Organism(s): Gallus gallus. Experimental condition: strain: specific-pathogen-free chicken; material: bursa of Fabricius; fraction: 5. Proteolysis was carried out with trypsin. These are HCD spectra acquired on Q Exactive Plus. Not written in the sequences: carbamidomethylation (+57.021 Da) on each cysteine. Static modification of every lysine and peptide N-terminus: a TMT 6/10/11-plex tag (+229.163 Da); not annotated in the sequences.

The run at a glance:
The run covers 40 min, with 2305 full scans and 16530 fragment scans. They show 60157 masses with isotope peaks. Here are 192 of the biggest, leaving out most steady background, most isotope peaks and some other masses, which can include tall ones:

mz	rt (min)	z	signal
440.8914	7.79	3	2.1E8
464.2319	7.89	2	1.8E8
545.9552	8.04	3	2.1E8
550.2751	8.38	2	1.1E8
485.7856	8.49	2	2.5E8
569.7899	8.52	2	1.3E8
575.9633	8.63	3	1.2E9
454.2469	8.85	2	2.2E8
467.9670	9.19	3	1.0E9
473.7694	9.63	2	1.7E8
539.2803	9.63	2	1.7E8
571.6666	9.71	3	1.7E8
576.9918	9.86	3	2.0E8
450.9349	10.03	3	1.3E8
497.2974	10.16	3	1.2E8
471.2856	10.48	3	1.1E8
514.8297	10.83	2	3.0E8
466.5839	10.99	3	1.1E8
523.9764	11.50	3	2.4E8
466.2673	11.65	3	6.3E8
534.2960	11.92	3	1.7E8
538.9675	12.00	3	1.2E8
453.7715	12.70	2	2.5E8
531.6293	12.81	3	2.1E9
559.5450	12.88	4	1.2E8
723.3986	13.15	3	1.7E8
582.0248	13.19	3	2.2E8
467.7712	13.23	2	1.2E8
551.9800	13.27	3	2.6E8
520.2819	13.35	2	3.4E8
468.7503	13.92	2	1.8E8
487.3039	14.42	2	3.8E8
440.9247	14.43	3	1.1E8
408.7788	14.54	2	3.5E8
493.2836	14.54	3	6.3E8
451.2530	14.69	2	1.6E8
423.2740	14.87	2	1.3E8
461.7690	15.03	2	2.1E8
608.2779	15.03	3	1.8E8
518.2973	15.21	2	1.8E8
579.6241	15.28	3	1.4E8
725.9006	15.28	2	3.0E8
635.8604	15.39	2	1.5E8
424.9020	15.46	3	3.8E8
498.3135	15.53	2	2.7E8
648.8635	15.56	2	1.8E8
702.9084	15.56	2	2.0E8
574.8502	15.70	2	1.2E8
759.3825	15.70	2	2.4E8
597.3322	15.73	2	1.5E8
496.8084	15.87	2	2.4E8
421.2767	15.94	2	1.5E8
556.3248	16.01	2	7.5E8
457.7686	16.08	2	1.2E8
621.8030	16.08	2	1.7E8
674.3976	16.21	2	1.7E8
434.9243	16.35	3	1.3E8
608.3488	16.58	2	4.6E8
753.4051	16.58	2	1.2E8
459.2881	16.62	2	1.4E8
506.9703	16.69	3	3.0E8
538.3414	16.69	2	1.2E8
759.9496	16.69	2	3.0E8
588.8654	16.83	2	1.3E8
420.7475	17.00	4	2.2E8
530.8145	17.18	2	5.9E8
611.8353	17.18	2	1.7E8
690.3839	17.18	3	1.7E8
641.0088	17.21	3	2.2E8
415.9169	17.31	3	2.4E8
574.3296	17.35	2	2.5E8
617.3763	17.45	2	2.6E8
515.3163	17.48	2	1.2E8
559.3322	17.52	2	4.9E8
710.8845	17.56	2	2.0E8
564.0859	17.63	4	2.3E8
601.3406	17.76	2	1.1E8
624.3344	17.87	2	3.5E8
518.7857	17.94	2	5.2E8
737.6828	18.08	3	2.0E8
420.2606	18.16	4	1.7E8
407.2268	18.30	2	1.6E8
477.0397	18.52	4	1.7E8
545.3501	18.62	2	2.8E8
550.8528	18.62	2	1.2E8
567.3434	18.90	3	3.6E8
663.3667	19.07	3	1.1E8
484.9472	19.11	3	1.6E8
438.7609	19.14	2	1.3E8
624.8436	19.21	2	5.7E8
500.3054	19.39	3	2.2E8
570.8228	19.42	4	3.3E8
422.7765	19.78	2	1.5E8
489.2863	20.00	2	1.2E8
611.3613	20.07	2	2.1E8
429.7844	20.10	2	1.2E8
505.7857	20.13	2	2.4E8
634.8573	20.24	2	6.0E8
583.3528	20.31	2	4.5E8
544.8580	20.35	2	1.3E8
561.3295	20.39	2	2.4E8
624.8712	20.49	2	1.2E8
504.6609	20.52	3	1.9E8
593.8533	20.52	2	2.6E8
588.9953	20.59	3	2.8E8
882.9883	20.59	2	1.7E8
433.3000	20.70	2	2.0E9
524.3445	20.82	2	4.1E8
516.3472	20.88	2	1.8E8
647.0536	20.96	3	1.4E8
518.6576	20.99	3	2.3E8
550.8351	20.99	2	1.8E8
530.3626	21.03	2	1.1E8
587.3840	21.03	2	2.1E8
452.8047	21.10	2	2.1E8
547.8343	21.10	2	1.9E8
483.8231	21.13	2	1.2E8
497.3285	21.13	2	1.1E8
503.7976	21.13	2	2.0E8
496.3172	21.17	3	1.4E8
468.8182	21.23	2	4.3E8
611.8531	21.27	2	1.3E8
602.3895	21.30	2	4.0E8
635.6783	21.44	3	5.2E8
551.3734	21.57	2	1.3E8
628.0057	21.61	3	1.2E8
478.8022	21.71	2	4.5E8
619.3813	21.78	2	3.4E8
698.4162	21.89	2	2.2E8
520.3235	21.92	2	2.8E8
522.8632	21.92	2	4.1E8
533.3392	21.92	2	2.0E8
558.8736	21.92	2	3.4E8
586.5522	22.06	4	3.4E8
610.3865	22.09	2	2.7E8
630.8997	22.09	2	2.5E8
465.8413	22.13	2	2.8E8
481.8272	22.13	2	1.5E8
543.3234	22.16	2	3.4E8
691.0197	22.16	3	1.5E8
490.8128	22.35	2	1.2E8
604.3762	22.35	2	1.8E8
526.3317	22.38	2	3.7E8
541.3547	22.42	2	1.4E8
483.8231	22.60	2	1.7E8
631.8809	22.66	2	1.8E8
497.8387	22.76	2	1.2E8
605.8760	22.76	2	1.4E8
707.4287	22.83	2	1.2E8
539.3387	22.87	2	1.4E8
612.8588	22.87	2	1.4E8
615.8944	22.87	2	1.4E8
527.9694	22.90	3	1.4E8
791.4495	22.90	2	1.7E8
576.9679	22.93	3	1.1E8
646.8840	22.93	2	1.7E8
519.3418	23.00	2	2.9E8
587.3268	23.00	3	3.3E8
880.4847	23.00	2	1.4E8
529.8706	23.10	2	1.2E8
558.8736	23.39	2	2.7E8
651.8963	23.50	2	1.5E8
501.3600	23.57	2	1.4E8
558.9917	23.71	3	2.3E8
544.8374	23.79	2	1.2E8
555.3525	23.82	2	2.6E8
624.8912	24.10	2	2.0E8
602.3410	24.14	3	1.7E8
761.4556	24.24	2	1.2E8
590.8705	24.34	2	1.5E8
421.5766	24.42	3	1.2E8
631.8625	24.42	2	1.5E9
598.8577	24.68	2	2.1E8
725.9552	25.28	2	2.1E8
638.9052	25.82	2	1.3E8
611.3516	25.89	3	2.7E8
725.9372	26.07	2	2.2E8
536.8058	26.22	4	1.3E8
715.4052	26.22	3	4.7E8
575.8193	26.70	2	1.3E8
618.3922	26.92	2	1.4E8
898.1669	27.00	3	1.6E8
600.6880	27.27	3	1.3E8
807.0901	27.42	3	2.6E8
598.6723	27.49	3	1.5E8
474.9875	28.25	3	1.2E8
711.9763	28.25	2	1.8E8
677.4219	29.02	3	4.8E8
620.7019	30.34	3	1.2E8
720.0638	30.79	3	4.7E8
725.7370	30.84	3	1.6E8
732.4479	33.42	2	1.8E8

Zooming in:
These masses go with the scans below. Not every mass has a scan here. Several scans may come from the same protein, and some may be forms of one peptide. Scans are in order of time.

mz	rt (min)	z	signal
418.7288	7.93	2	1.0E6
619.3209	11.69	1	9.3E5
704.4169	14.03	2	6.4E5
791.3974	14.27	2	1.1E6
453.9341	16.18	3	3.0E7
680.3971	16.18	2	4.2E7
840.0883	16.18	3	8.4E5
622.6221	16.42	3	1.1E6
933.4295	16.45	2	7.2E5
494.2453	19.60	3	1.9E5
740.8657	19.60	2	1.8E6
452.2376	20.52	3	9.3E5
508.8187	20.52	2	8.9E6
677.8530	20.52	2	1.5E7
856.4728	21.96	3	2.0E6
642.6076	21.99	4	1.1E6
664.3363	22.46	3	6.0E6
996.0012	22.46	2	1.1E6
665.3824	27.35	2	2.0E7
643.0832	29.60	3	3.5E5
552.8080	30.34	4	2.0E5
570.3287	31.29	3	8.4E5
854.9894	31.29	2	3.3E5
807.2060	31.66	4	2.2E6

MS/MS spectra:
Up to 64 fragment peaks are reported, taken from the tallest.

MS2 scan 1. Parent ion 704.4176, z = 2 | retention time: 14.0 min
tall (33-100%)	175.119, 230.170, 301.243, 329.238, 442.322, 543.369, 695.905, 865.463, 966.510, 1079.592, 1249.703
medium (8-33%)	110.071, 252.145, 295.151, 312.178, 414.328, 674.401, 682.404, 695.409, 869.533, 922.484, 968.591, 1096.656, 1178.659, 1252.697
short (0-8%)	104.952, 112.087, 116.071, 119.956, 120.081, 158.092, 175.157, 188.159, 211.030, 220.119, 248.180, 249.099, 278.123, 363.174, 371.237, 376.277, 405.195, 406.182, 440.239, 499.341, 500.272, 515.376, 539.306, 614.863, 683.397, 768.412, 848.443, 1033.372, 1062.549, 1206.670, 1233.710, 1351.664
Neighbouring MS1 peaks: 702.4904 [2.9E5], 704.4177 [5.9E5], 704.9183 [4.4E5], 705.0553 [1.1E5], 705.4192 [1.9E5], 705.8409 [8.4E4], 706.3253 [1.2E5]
Fragment ions:
mz,ion
110.07,imm. H
112.09,imm. R-NH3
158.09,y1-NH3+
175.12,y1+
230.17,intact tag
295.15,y2-NH3+
301.24,a1+
312.18,y2+
329.24,b1+
414.33,a2+
440.24,y3+
442.32,b2+
515.38,a3+
539.31,y4+
543.37,b3+
695.41,p-H2O++
695.91,p-NH3++
768.41,y6+
848.44,y7-NH3+
865.46,y7+
869.53,b6+
966.51,y8+
968.59,b7+
1079.59,y9+
1096.66,b8+
1233.71,b9+
Hits: {"VLTPTQVQHR": "high, 99%"}
From: Phosphatidylethanolamine-binding protein 1 (PEBP1, A0A8V0ZTA5)

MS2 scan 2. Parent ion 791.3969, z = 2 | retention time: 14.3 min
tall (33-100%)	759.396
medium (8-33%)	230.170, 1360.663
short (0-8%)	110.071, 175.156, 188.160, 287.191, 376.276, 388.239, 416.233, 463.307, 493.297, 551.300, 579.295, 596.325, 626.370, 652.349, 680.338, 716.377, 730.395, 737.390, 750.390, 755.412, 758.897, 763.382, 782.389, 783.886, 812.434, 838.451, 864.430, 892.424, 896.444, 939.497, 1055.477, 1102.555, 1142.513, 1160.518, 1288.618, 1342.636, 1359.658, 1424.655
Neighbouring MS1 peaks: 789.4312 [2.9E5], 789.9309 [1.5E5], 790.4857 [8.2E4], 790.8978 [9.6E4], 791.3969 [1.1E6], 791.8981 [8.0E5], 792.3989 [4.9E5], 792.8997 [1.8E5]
Fragment ions:
mz,ion
230.17,intact tag
287.19,b1+
376.28,y1+
388.24,a2+
416.23,b2+
463.31,y2+
551.30,a3+
579.30,b3+
626.37,y3+
652.35,a4+
680.34,b4+
755.41,y4+
759.40,p-CH4SO++
763.38,b5-CH4SO+
782.39,p-H2O++
838.45,y5-CH4SO+
892.42,b6-CH4SO+
939.50,y6-CH4SO+
1102.56,y7-CH4SO+
1142.51,b8-CH4SO+
Hits: {"GEYTM(+15.99)EYSK": "high, 99%"}
From: Elongation factor G, mitochondrial (GFM1, F1P0J0)

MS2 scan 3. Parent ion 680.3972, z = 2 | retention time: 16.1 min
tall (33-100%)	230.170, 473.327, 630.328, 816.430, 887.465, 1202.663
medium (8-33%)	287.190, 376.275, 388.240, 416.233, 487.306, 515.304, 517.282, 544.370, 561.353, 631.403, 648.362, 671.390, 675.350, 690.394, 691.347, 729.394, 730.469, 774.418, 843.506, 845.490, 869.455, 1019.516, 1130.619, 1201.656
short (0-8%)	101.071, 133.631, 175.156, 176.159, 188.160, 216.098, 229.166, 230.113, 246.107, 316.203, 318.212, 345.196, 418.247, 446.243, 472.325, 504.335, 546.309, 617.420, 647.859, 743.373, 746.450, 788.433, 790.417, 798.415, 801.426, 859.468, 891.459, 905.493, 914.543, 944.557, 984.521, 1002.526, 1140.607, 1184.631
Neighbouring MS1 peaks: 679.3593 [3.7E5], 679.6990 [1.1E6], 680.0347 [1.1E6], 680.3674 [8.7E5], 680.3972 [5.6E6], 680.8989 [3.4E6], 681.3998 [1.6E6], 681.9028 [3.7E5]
Fragment ions:
mz,ion
101.07,imm. Q
230.17,intact tag
345.20,b1+
376.28,y1+
418.25,a2+
446.24,b2+
487.31,y2-NH3+
504.34,y2+
517.28,b3+
617.42,y3+
671.39,p-H2O++
743.37,b5+
746.45,y4+
843.51,y5+
914.54,y6+
984.52,b7+
Hits: {"DTAPELQK": "fairly high, 90%"}
From: Tight junction associated protein 1 (TJAP1, A0A8V0Y550)

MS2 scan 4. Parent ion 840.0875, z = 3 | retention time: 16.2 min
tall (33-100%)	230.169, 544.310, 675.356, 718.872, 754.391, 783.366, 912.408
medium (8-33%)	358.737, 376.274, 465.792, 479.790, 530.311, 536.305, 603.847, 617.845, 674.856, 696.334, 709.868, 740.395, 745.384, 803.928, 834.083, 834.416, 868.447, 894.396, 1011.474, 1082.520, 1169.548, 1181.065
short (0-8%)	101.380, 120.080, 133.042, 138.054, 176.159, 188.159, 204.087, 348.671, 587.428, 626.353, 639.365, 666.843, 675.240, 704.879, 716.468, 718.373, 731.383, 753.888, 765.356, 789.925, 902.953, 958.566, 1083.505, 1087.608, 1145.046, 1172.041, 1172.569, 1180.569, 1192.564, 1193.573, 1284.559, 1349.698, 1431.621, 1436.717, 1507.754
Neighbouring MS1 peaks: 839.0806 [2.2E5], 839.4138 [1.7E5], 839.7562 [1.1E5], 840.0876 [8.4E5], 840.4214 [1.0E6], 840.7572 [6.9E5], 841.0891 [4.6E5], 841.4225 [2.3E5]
Fragment ions:
mz,ion
120.08,imm. F
133.04,imm. C(cam)
230.17,intact tag
348.67,y3++
358.74,b2++
376.27,y1+
479.79,b5++
536.31,y2+
544.31,b6++
587.43,b1+
617.85,b7++
666.84,b8-NH3++
675.36,b8++
696.33,y3+
709.87,b9-H2O++
716.47,b2+
718.87,b9++
745.38,b10-H2O++
754.39,b10++
765.36,y4-H2O+
783.37,y4+
803.93,b11++
834.08,p-H2O+++
834.42,p-NH3+++
868.45,b12++
894.40,y5-H2O+
902.95,b13-H2O++
912.41,y5+
958.57,b5+
1011.47,y6+
1082.52,y7+
1087.61,b6+
1169.55,y8+
1284.56,y9+
1349.70,b8+
1431.62,y10+
1436.72,b9+
1507.75,b10+
Hits: {"KEGGQEFDSAVESCCK": "high, 99%"}
From: Protein AATF (AATF, Q5ZIM6)

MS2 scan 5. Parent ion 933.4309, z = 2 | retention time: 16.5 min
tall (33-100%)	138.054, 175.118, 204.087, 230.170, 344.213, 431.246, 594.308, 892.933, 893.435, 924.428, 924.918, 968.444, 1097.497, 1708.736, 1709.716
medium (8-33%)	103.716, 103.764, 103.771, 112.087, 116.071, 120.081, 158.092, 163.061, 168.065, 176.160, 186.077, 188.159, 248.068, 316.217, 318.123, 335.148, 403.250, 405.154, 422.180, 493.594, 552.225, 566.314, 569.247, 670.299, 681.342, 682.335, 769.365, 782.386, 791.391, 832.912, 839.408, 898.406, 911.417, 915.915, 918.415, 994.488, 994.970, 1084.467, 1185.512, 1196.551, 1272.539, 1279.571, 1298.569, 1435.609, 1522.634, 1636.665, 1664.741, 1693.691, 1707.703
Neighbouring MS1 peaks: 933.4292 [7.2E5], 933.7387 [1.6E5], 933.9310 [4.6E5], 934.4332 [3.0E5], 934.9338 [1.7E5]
Fragment ions:
mz,ion
112.09,imm. R-NH3
120.08,imm. F
158.09,y1-NH3+
175.12,y1+
230.17,intact tag
248.07,internal SC
316.22,a1+
318.12,y2-NH3+
335.15,y2+
344.21,b1+
403.25,a2+
405.15,y3-NH3+
422.18,y3+
431.25,b2+
552.23,y4-NH3+
566.31,a3+
569.25,y4+
594.31,b3+
670.30,y5+
681.34,b4+
769.37,y6+
782.39,b5+
839.41,b6+
898.41,y7+
924.43,p-H2O++
924.92,p-NH3++
968.44,b7+
1084.47,y9+
1097.50,b8+
1185.51,y10+
1196.55,b9+
1272.54,y11+
1435.61,y12+
1522.63,y13+
Hits: {"NSYSTGEEVTFSCR": "high, 99%"}
From: Inducible T-cell costimulator ligand (ICOSLG, A0A8V0YFU2)

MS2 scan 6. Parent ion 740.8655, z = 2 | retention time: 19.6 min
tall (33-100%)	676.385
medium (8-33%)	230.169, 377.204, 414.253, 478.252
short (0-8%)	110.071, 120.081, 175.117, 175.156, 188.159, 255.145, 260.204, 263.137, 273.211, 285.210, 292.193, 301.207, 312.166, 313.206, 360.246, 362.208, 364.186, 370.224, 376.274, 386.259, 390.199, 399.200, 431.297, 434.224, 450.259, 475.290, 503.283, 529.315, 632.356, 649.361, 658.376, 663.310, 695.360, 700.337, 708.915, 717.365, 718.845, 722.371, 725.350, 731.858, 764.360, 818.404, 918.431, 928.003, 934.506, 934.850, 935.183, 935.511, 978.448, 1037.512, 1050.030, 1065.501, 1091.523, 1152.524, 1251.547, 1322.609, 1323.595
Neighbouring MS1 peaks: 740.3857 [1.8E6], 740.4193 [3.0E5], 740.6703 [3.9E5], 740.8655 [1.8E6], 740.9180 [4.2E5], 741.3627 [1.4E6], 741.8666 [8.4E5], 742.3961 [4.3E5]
Fragment ions:
mz,ion
120.08,imm. F
175.12,y1+
230.17,intact tag
255.15,y2-NH3+
312.17,y3-NH3+
362.21,a1+
390.20,b1+
399.20,y4-NH3+
475.29,a2+
503.28,b2+
663.31,b3+
700.34,y7-NH3+
717.37,y7+
731.86,p-H2O++
764.36,b4+
818.40,y8+
918.43,b6+
978.45,y9+
1037.51,a7+
1065.50,b7+
1091.52,y10+
1152.52,b8+
Hits: {"CLCTPGFSGPR": "high, 99%"}
From: Basement membrane-specific heparan sulfate proteoglycan core protein (HSPG2, A0A8V0Z3S9)

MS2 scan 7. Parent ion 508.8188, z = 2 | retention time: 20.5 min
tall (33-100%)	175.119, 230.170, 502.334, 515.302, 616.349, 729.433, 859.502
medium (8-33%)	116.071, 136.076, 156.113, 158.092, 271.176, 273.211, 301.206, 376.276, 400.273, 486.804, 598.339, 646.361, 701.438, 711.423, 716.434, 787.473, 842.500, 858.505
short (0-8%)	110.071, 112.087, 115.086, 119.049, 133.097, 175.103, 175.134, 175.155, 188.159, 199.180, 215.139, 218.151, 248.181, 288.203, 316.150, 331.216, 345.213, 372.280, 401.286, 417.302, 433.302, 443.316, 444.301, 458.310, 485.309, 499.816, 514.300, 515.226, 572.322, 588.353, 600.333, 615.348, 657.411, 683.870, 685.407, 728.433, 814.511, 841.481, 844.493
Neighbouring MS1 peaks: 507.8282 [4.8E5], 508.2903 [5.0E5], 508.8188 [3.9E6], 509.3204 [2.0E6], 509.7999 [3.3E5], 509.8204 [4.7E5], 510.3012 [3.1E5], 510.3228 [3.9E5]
Fragment ions:
mz,ion
112.09,imm. R-NH3
158.09,y1-NH3+
175.12,y1+
215.14,internal TL
230.17,intact tag
271.18,y2-NH3+
273.21,a1+
288.20,y2+
301.21,b1+
316.15,internal VDT
372.28,a2+
400.27,b2+
401.29,y3+
485.31,y4-NH3+
499.82,p-H2O++
502.33,y4+
515.30,b3+
588.35,a4+
598.34,b4-H2O+
600.33,y5-NH3+
616.35,b4+
701.44,a5+
711.42,b5-H2O+
716.43,y6+
729.43,b5+
Hits: {"AVDTLLR": "high, 99%"}
From: Protein AATF (AATF, Q5ZIM6)

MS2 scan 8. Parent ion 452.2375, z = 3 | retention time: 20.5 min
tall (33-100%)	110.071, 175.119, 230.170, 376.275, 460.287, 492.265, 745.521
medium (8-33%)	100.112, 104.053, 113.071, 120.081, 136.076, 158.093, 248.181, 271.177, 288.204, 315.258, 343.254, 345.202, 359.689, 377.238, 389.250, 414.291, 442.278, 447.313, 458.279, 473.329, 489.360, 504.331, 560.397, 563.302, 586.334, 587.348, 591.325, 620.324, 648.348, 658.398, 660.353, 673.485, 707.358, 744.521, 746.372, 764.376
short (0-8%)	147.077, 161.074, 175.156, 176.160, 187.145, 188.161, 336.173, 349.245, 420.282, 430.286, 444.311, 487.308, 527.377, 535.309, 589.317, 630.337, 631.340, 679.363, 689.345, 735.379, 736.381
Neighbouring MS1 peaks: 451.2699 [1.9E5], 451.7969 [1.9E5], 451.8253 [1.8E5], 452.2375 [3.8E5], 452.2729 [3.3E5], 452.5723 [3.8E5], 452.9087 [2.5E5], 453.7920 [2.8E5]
Fragment ions:
mz,ion
104.05,imm. M
120.08,imm. F
158.09,y1-NH3+
175.12,y1+
230.17,intact tag
271.18,y2-NH3+
288.20,y2+
349.25,a1+
377.24,b1+
389.25,y3+
442.28,y4-H2O+
460.29,y4+
492.27,b2+
535.31,a3+
563.30,b3+
591.33,y5+
620.32,b4+
630.34,y6-H2O+
648.35,y6+
679.36,a5+
689.35,b5-H2O+
707.36,b5+
735.38,y7+
736.38,a6+
746.37,b6-H2O+
764.38,b6+
Hits: {"FDAGSGMATIR": "high, 99%"}
From: Basement membrane-specific heparan sulfate proteoglycan core protein (HSPG2, A0A8V0Z3S9)

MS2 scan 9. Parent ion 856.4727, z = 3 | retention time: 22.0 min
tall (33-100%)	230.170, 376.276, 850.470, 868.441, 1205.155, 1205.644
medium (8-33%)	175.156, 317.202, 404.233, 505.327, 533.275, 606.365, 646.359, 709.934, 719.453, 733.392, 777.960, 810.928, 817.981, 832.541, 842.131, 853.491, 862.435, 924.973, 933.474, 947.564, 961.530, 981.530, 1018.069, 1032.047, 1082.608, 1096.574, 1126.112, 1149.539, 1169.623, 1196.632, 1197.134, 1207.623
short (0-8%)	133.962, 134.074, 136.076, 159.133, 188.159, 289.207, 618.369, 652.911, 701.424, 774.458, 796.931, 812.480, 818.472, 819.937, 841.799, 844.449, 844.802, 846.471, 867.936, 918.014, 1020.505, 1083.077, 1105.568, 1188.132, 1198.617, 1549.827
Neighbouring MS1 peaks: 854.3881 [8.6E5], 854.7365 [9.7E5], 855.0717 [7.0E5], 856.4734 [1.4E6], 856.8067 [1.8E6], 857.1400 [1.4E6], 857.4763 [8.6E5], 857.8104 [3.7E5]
Fragment ions:
mz,ion
230.17,intact tag
289.21,a1+
317.20,b1+
376.28,y1+
404.23,b2+
505.33,y2+
533.28,b3+
606.37,y3+
618.37,a4+
646.36,b4+
652.91,y7++
701.42,y8-NH3++
709.93,y8++
719.45,y4+
733.39,b5+
774.46,y9++
810.93,b11++
817.98,y10++
832.54,y5+
850.47,p-H2O+++
853.49,y11++
862.44,b6+
868.44,b12++
918.01,y12++
924.97,b13++
933.47,b7+
947.56,y6+
961.53,y13++
981.53,b14++
1018.07,y14++
1020.51,b8+
1032.05,b15++
1082.61,y15++
1096.57,b16++
1126.11,y16++
1149.54,b9+
Hits: {"SSELSEASENKDLLTEK": "high, 99%"}
From: HAUS augmin like complex subunit 6 (HAUS6, Q5ZKS3)

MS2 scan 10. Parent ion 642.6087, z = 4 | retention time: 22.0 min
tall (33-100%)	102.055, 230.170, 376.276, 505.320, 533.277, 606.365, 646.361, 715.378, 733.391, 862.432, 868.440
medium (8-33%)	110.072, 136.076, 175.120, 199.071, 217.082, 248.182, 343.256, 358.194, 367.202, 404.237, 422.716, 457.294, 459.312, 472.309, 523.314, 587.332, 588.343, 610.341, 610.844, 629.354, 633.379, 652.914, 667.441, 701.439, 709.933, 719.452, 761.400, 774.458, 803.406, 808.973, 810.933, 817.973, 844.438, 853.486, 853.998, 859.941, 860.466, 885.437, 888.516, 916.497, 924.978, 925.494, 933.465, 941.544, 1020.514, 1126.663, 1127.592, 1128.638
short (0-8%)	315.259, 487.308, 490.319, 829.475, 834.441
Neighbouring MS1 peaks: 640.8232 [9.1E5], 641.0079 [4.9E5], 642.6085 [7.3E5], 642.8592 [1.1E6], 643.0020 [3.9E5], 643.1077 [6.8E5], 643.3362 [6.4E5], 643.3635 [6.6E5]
Same neutral mass as scan 9, at another charge and at about the same time. Recurring here: scan 9's y2+, y3+, y4+, y7++, y8++, y9++, y10++ and y11++.
Fragment ions:
mz,ion
102.06,imm. E
199.07,internal SE-H2O
217.08,internal SE
230.17,intact tag
376.28,y1+
404.24,b2+
472.31,internal NK
487.31,y2-H2O+
505.32,y2+
533.28,b3+
587.33,internal NKD
606.37,y3+
646.36,b4+
652.91,y7++
701.44,y4-H2O+
709.93,y8++
715.38,b5-H2O+
719.45,y4+
733.39,b5+
774.46,y9++
808.97,y10-H2O++
810.93,b11++
817.97,y10++
834.44,a6+
844.44,b6-H2O+
853.49,y11++
859.94,b12-NH3++
862.43,b6+
868.44,b12++
924.98,b13++
933.47,b7+
1020.51,b8+
Hits: {"SSELSEASENKDLLTEK": "high, 99%"}
From: HAUS augmin like complex subunit 6 (HAUS6, Q5ZKS3)

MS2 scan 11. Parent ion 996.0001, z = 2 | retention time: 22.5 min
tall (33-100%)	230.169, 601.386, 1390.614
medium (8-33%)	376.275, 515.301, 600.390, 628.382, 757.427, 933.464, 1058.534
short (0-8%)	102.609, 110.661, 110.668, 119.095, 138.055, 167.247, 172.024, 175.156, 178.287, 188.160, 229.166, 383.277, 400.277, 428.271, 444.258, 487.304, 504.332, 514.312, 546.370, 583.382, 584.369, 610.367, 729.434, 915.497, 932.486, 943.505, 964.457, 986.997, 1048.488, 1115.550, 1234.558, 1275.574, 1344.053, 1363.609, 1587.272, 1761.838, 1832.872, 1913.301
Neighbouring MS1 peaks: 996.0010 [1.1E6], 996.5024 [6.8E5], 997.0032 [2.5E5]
Fragment ions:
mz,ion
230.17,intact tag
376.28,y1+
400.28,a2+
428.27,b2+
487.30,a3+
504.33,y2+
515.30,b3+
600.39,a4+
601.39,y3+
610.37,b4-H2O+
628.38,b4+
729.43,a5+
757.43,b5+
933.46,y6+
943.51,b6+
987.00,p-H2O++
1048.49,y7+
1058.53,b7+
1115.55,b8+
1234.56,y8+
1275.57,b9+
1363.61,y9+
1390.61,b10+
Hits: {"PTSIEWDGCDPQK": "high, 99%"}
From: Phosphatidylethanolamine-binding protein 1 (PEBP1, A0A8V0ZTA5)

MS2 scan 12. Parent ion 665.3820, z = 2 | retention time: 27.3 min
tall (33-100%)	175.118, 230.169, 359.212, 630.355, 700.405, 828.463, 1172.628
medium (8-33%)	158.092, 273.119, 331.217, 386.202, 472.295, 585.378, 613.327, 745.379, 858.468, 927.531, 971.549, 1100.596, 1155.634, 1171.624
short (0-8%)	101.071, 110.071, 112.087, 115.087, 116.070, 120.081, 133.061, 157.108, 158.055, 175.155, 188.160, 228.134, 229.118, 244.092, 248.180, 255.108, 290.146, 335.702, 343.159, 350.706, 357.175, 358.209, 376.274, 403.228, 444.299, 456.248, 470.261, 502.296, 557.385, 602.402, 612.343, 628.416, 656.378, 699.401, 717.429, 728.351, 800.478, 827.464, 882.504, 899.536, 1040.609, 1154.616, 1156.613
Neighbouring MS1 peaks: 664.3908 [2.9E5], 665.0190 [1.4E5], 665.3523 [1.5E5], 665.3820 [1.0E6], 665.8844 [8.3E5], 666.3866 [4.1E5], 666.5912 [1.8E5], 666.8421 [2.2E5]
Fragment ions:
mz,ion
101.07,imm. Q
112.09,imm. R-NH3
157.11,y1-H2O+
158.09,y1-NH3+
175.12,y1+
228.13,internal QV
229.12,internal ID
230.17,intact tag
244.09,internal DQ
273.12,y2-NH3+
290.15,y2+
331.22,a1+
343.16,internal DQV
357.18,internal IDQ
359.21,b1+
386.20,y3-NH3+
403.23,y3+
444.30,a2+
470.26,internal IIDQ
472.30,b2+
502.30,y4+
557.39,a3+
585.38,b3+
612.34,y5-H2O+
613.33,y5-NH3+
630.36,y5+
656.38,p-H2O++
700.41,b4+
728.35,y6-NH3+
745.38,y6+
828.46,b5+
858.47,y7+
899.54,a6+
927.53,b6+
971.55,y8+
1040.61,b7+
1155.63,b8+
Hits: {"EIIDQVLDR": "high, 99%"}
From: Tubulin alpha-5 chain (P09644)

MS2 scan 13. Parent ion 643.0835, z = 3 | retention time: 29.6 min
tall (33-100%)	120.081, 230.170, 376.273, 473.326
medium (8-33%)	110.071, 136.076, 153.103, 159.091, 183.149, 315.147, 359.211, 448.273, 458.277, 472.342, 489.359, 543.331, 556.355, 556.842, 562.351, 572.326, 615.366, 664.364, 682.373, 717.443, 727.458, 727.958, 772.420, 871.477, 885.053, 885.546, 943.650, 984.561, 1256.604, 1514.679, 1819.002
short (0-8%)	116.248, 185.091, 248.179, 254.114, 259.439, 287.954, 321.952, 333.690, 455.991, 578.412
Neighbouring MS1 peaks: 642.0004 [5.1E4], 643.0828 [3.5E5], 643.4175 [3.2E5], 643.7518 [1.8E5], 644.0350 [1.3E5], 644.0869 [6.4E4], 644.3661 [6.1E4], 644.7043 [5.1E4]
Fragment ions:
mz,ion
159.09,imm. W
230.17,intact tag
359.21,b1+
376.27,y1+
458.28,b2+
472.34,y4++
473.33,y2+
578.41,y6++
727.96,b8++
772.42,b4+
871.48,b5+
943.65,y4+
984.56,b6+
Hits: {"EVWQVILKPK": "high, 99%"}
From: Insulin receptor substrate 1 (IRS-1, P79773)

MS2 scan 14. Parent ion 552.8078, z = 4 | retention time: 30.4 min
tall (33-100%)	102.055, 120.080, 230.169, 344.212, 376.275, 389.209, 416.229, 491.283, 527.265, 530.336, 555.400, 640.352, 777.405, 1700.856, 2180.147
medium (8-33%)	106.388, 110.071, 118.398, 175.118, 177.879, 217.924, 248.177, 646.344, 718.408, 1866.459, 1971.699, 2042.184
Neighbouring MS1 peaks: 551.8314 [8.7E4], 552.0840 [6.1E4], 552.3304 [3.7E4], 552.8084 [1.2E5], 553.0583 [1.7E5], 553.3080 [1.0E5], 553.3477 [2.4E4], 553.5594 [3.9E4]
Fragment ions:
mz,ion
110.07,imm. H
120.08,imm. F
175.12,y1+
230.17,intact tag
344.21,b1+
389.21,y6++
491.28,b2+
527.27,y4+
640.35,y5+
718.41,b4+
777.41,y6+
Hits: {"NFLNTVATDIIHLHSQR": "fairly high, 90%"}
From: ATP binding cassette subfamily F member 3 (ABCF3, A0A8V0YXV2)

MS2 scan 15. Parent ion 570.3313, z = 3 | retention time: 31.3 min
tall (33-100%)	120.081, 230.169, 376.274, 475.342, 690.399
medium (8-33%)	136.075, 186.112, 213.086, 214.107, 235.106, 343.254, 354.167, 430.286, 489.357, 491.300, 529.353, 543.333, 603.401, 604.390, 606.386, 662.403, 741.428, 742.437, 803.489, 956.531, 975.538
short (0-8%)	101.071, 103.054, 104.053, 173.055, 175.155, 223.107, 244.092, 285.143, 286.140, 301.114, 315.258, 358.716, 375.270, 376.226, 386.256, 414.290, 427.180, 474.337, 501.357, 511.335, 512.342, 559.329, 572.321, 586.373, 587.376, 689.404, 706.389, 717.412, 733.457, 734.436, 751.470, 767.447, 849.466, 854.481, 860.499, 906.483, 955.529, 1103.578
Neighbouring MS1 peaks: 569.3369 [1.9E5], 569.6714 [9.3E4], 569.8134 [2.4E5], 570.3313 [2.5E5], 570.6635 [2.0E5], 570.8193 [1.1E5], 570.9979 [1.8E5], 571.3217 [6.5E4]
Fragment ions:
mz,ion
101.07,imm. Q
104.05,imm. M
120.08,imm. F
173.06,internal GD
230.17,intact tag
244.09,internal DQ
286.14,internal LGD
301.11,internal GDQ
315.26,a1+
343.25,b1+
376.27,y1+
414.29,b2+
475.34,y2+
543.33,b3+
606.39,y3+
662.40,a4+
690.40,b4+
717.41,y4-NH3+
734.44,y4+
803.49,b5+
849.47,y5+
860.50,b6+
906.48,y6+
975.54,b7+
1103.58,b8+
Hits: {"LAEFLGDQMVK": "high, 99%"}
From: DNA polymerase epsilon catalytic subunit (POLE, A0A8V0ZUF2)

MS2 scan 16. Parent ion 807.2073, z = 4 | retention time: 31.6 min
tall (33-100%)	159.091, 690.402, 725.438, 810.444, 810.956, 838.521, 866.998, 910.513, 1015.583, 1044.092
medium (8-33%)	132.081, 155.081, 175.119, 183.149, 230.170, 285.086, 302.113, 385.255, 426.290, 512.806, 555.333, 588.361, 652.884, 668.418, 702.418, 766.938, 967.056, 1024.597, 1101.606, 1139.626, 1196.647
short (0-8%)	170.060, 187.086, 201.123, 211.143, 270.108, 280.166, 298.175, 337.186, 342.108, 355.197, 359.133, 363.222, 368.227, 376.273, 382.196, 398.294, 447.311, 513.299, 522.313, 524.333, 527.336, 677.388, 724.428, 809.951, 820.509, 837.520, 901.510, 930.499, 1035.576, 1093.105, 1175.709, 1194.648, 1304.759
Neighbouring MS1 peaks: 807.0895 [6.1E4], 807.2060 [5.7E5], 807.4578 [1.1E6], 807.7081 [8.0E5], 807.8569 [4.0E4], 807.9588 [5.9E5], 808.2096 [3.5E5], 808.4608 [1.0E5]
Fragment ions:
mz,ion
155.08,internal GP
159.09,imm. W
175.12,y1+
183.15,internal PL-CO
201.12,internal LS
211.14,internal PL
230.17,intact tag
270.11,internal DGP
280.17,internal PLS-H2O
298.18,internal PLS
302.11,internal WD
355.20,internal GPLS
359.13,internal WDG
368.23,y3-NH3+
385.26,y3+
398.29,a2+
426.29,b2+
522.31,y4+
524.33,y7++
527.34,a3+
555.33,b3+
588.36,y8++
652.88,y9++
668.42,b4+
677.39,y16+++
690.40,y6+
702.42,y10++
725.44,b5+
766.94,y11++
820.51,b6-H2O+
838.52,b6+
867.00,y13++
901.51,y14-H2O++
910.51,y14++
967.06,y15++
1015.58,y16++
1024.60,b7+
1035.58,y17-NH3++
1044.09,y17++
1101.61,y18++
1139.63,b8+
1175.71,y8+
1194.65,y19++
1196.65,b9+
1304.76,y9+
Hits: {"PVELGLWDGPLSLSEVEQKPAHPLR": "high, 99%"}
From: Phosphatidylethanolamine-binding protein 1 (PEBP1, A0A8V0ZTA5)

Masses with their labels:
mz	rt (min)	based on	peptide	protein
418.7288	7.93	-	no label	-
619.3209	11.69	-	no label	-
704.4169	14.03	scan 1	VLTPTQVQHR	PEBP1
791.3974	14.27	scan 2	GEYTM(+15.99)EYSK	GFM1
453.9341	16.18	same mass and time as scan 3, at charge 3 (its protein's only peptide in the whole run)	DTAPELQK	TJAP1 (rests on one peptide)
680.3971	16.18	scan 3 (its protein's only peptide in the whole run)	DTAPELQK	TJAP1 (rests on one peptide)
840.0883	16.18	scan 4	KEGGQEFDSAVESCCK	AATF
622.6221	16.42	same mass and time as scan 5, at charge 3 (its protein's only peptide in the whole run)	NSYSTGEEVTFSCR	ICOSLG (rests on one peptide)
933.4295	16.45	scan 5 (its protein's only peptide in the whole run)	NSYSTGEEVTFSCR	ICOSLG (rests on one peptide)
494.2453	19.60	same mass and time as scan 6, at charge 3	CLCTPGFSGPR	HSPG2
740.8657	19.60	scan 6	CLCTPGFSGPR	HSPG2
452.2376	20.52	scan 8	FDAGSGMATIR	HSPG2
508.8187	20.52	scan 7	AVDTLLR	AATF
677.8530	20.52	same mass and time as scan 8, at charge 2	FDAGSGMATIR	HSPG2
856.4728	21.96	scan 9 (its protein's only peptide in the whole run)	SSELSEASENKDLLTEK	HAUS6 (rests on one peptide)
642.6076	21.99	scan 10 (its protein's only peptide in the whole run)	SSELSEASENKDLLTEK	HAUS6 (rests on one peptide)
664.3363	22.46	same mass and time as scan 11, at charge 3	PTSIEWDGCDPQK	PEBP1
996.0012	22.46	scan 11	PTSIEWDGCDPQK	PEBP1
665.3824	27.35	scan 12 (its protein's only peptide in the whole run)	EIIDQVLDR	Tubulin alpha-5 chain (P09644) (rests on one peptide)
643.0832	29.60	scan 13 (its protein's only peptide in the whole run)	EVWQVILKPK	IRS-1 (rests on one peptide)
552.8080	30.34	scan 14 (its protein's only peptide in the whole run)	NFLNTVATDIIHLHSQR	ABCF3 (rests on one peptide)
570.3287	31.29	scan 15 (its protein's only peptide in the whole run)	LAEFLGDQMVK	POLE (rests on one peptide)
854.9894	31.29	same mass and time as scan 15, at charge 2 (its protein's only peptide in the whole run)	LAEFLGDQMVK	POLE (rests on one peptide)
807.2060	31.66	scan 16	PVELGLWDGPLSLSEVEQKPAHPLR	PEBP1

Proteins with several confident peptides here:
- Scans 1, 11 and 16: 3 peptides of Phosphatidylethanolamine-binding protein 1 (PEBP1, A0A8V0ZTA5). These scans cover residues 2-26 and 40-62 of its 187 residues.
- Scans 4 and 7: 2 peptides of Protein AATF (AATF, Q5ZIM6). These scans cover residues 262-284 of its 574 residues.
- Scans 6 and 8: 2 peptides of Basement membrane-specific heparan sulfate proteoglycan core protein (HSPG2, A0A8V0Z3S9). These scans cover residues 3522-3532 and 3912-3922 of its 4167 residues.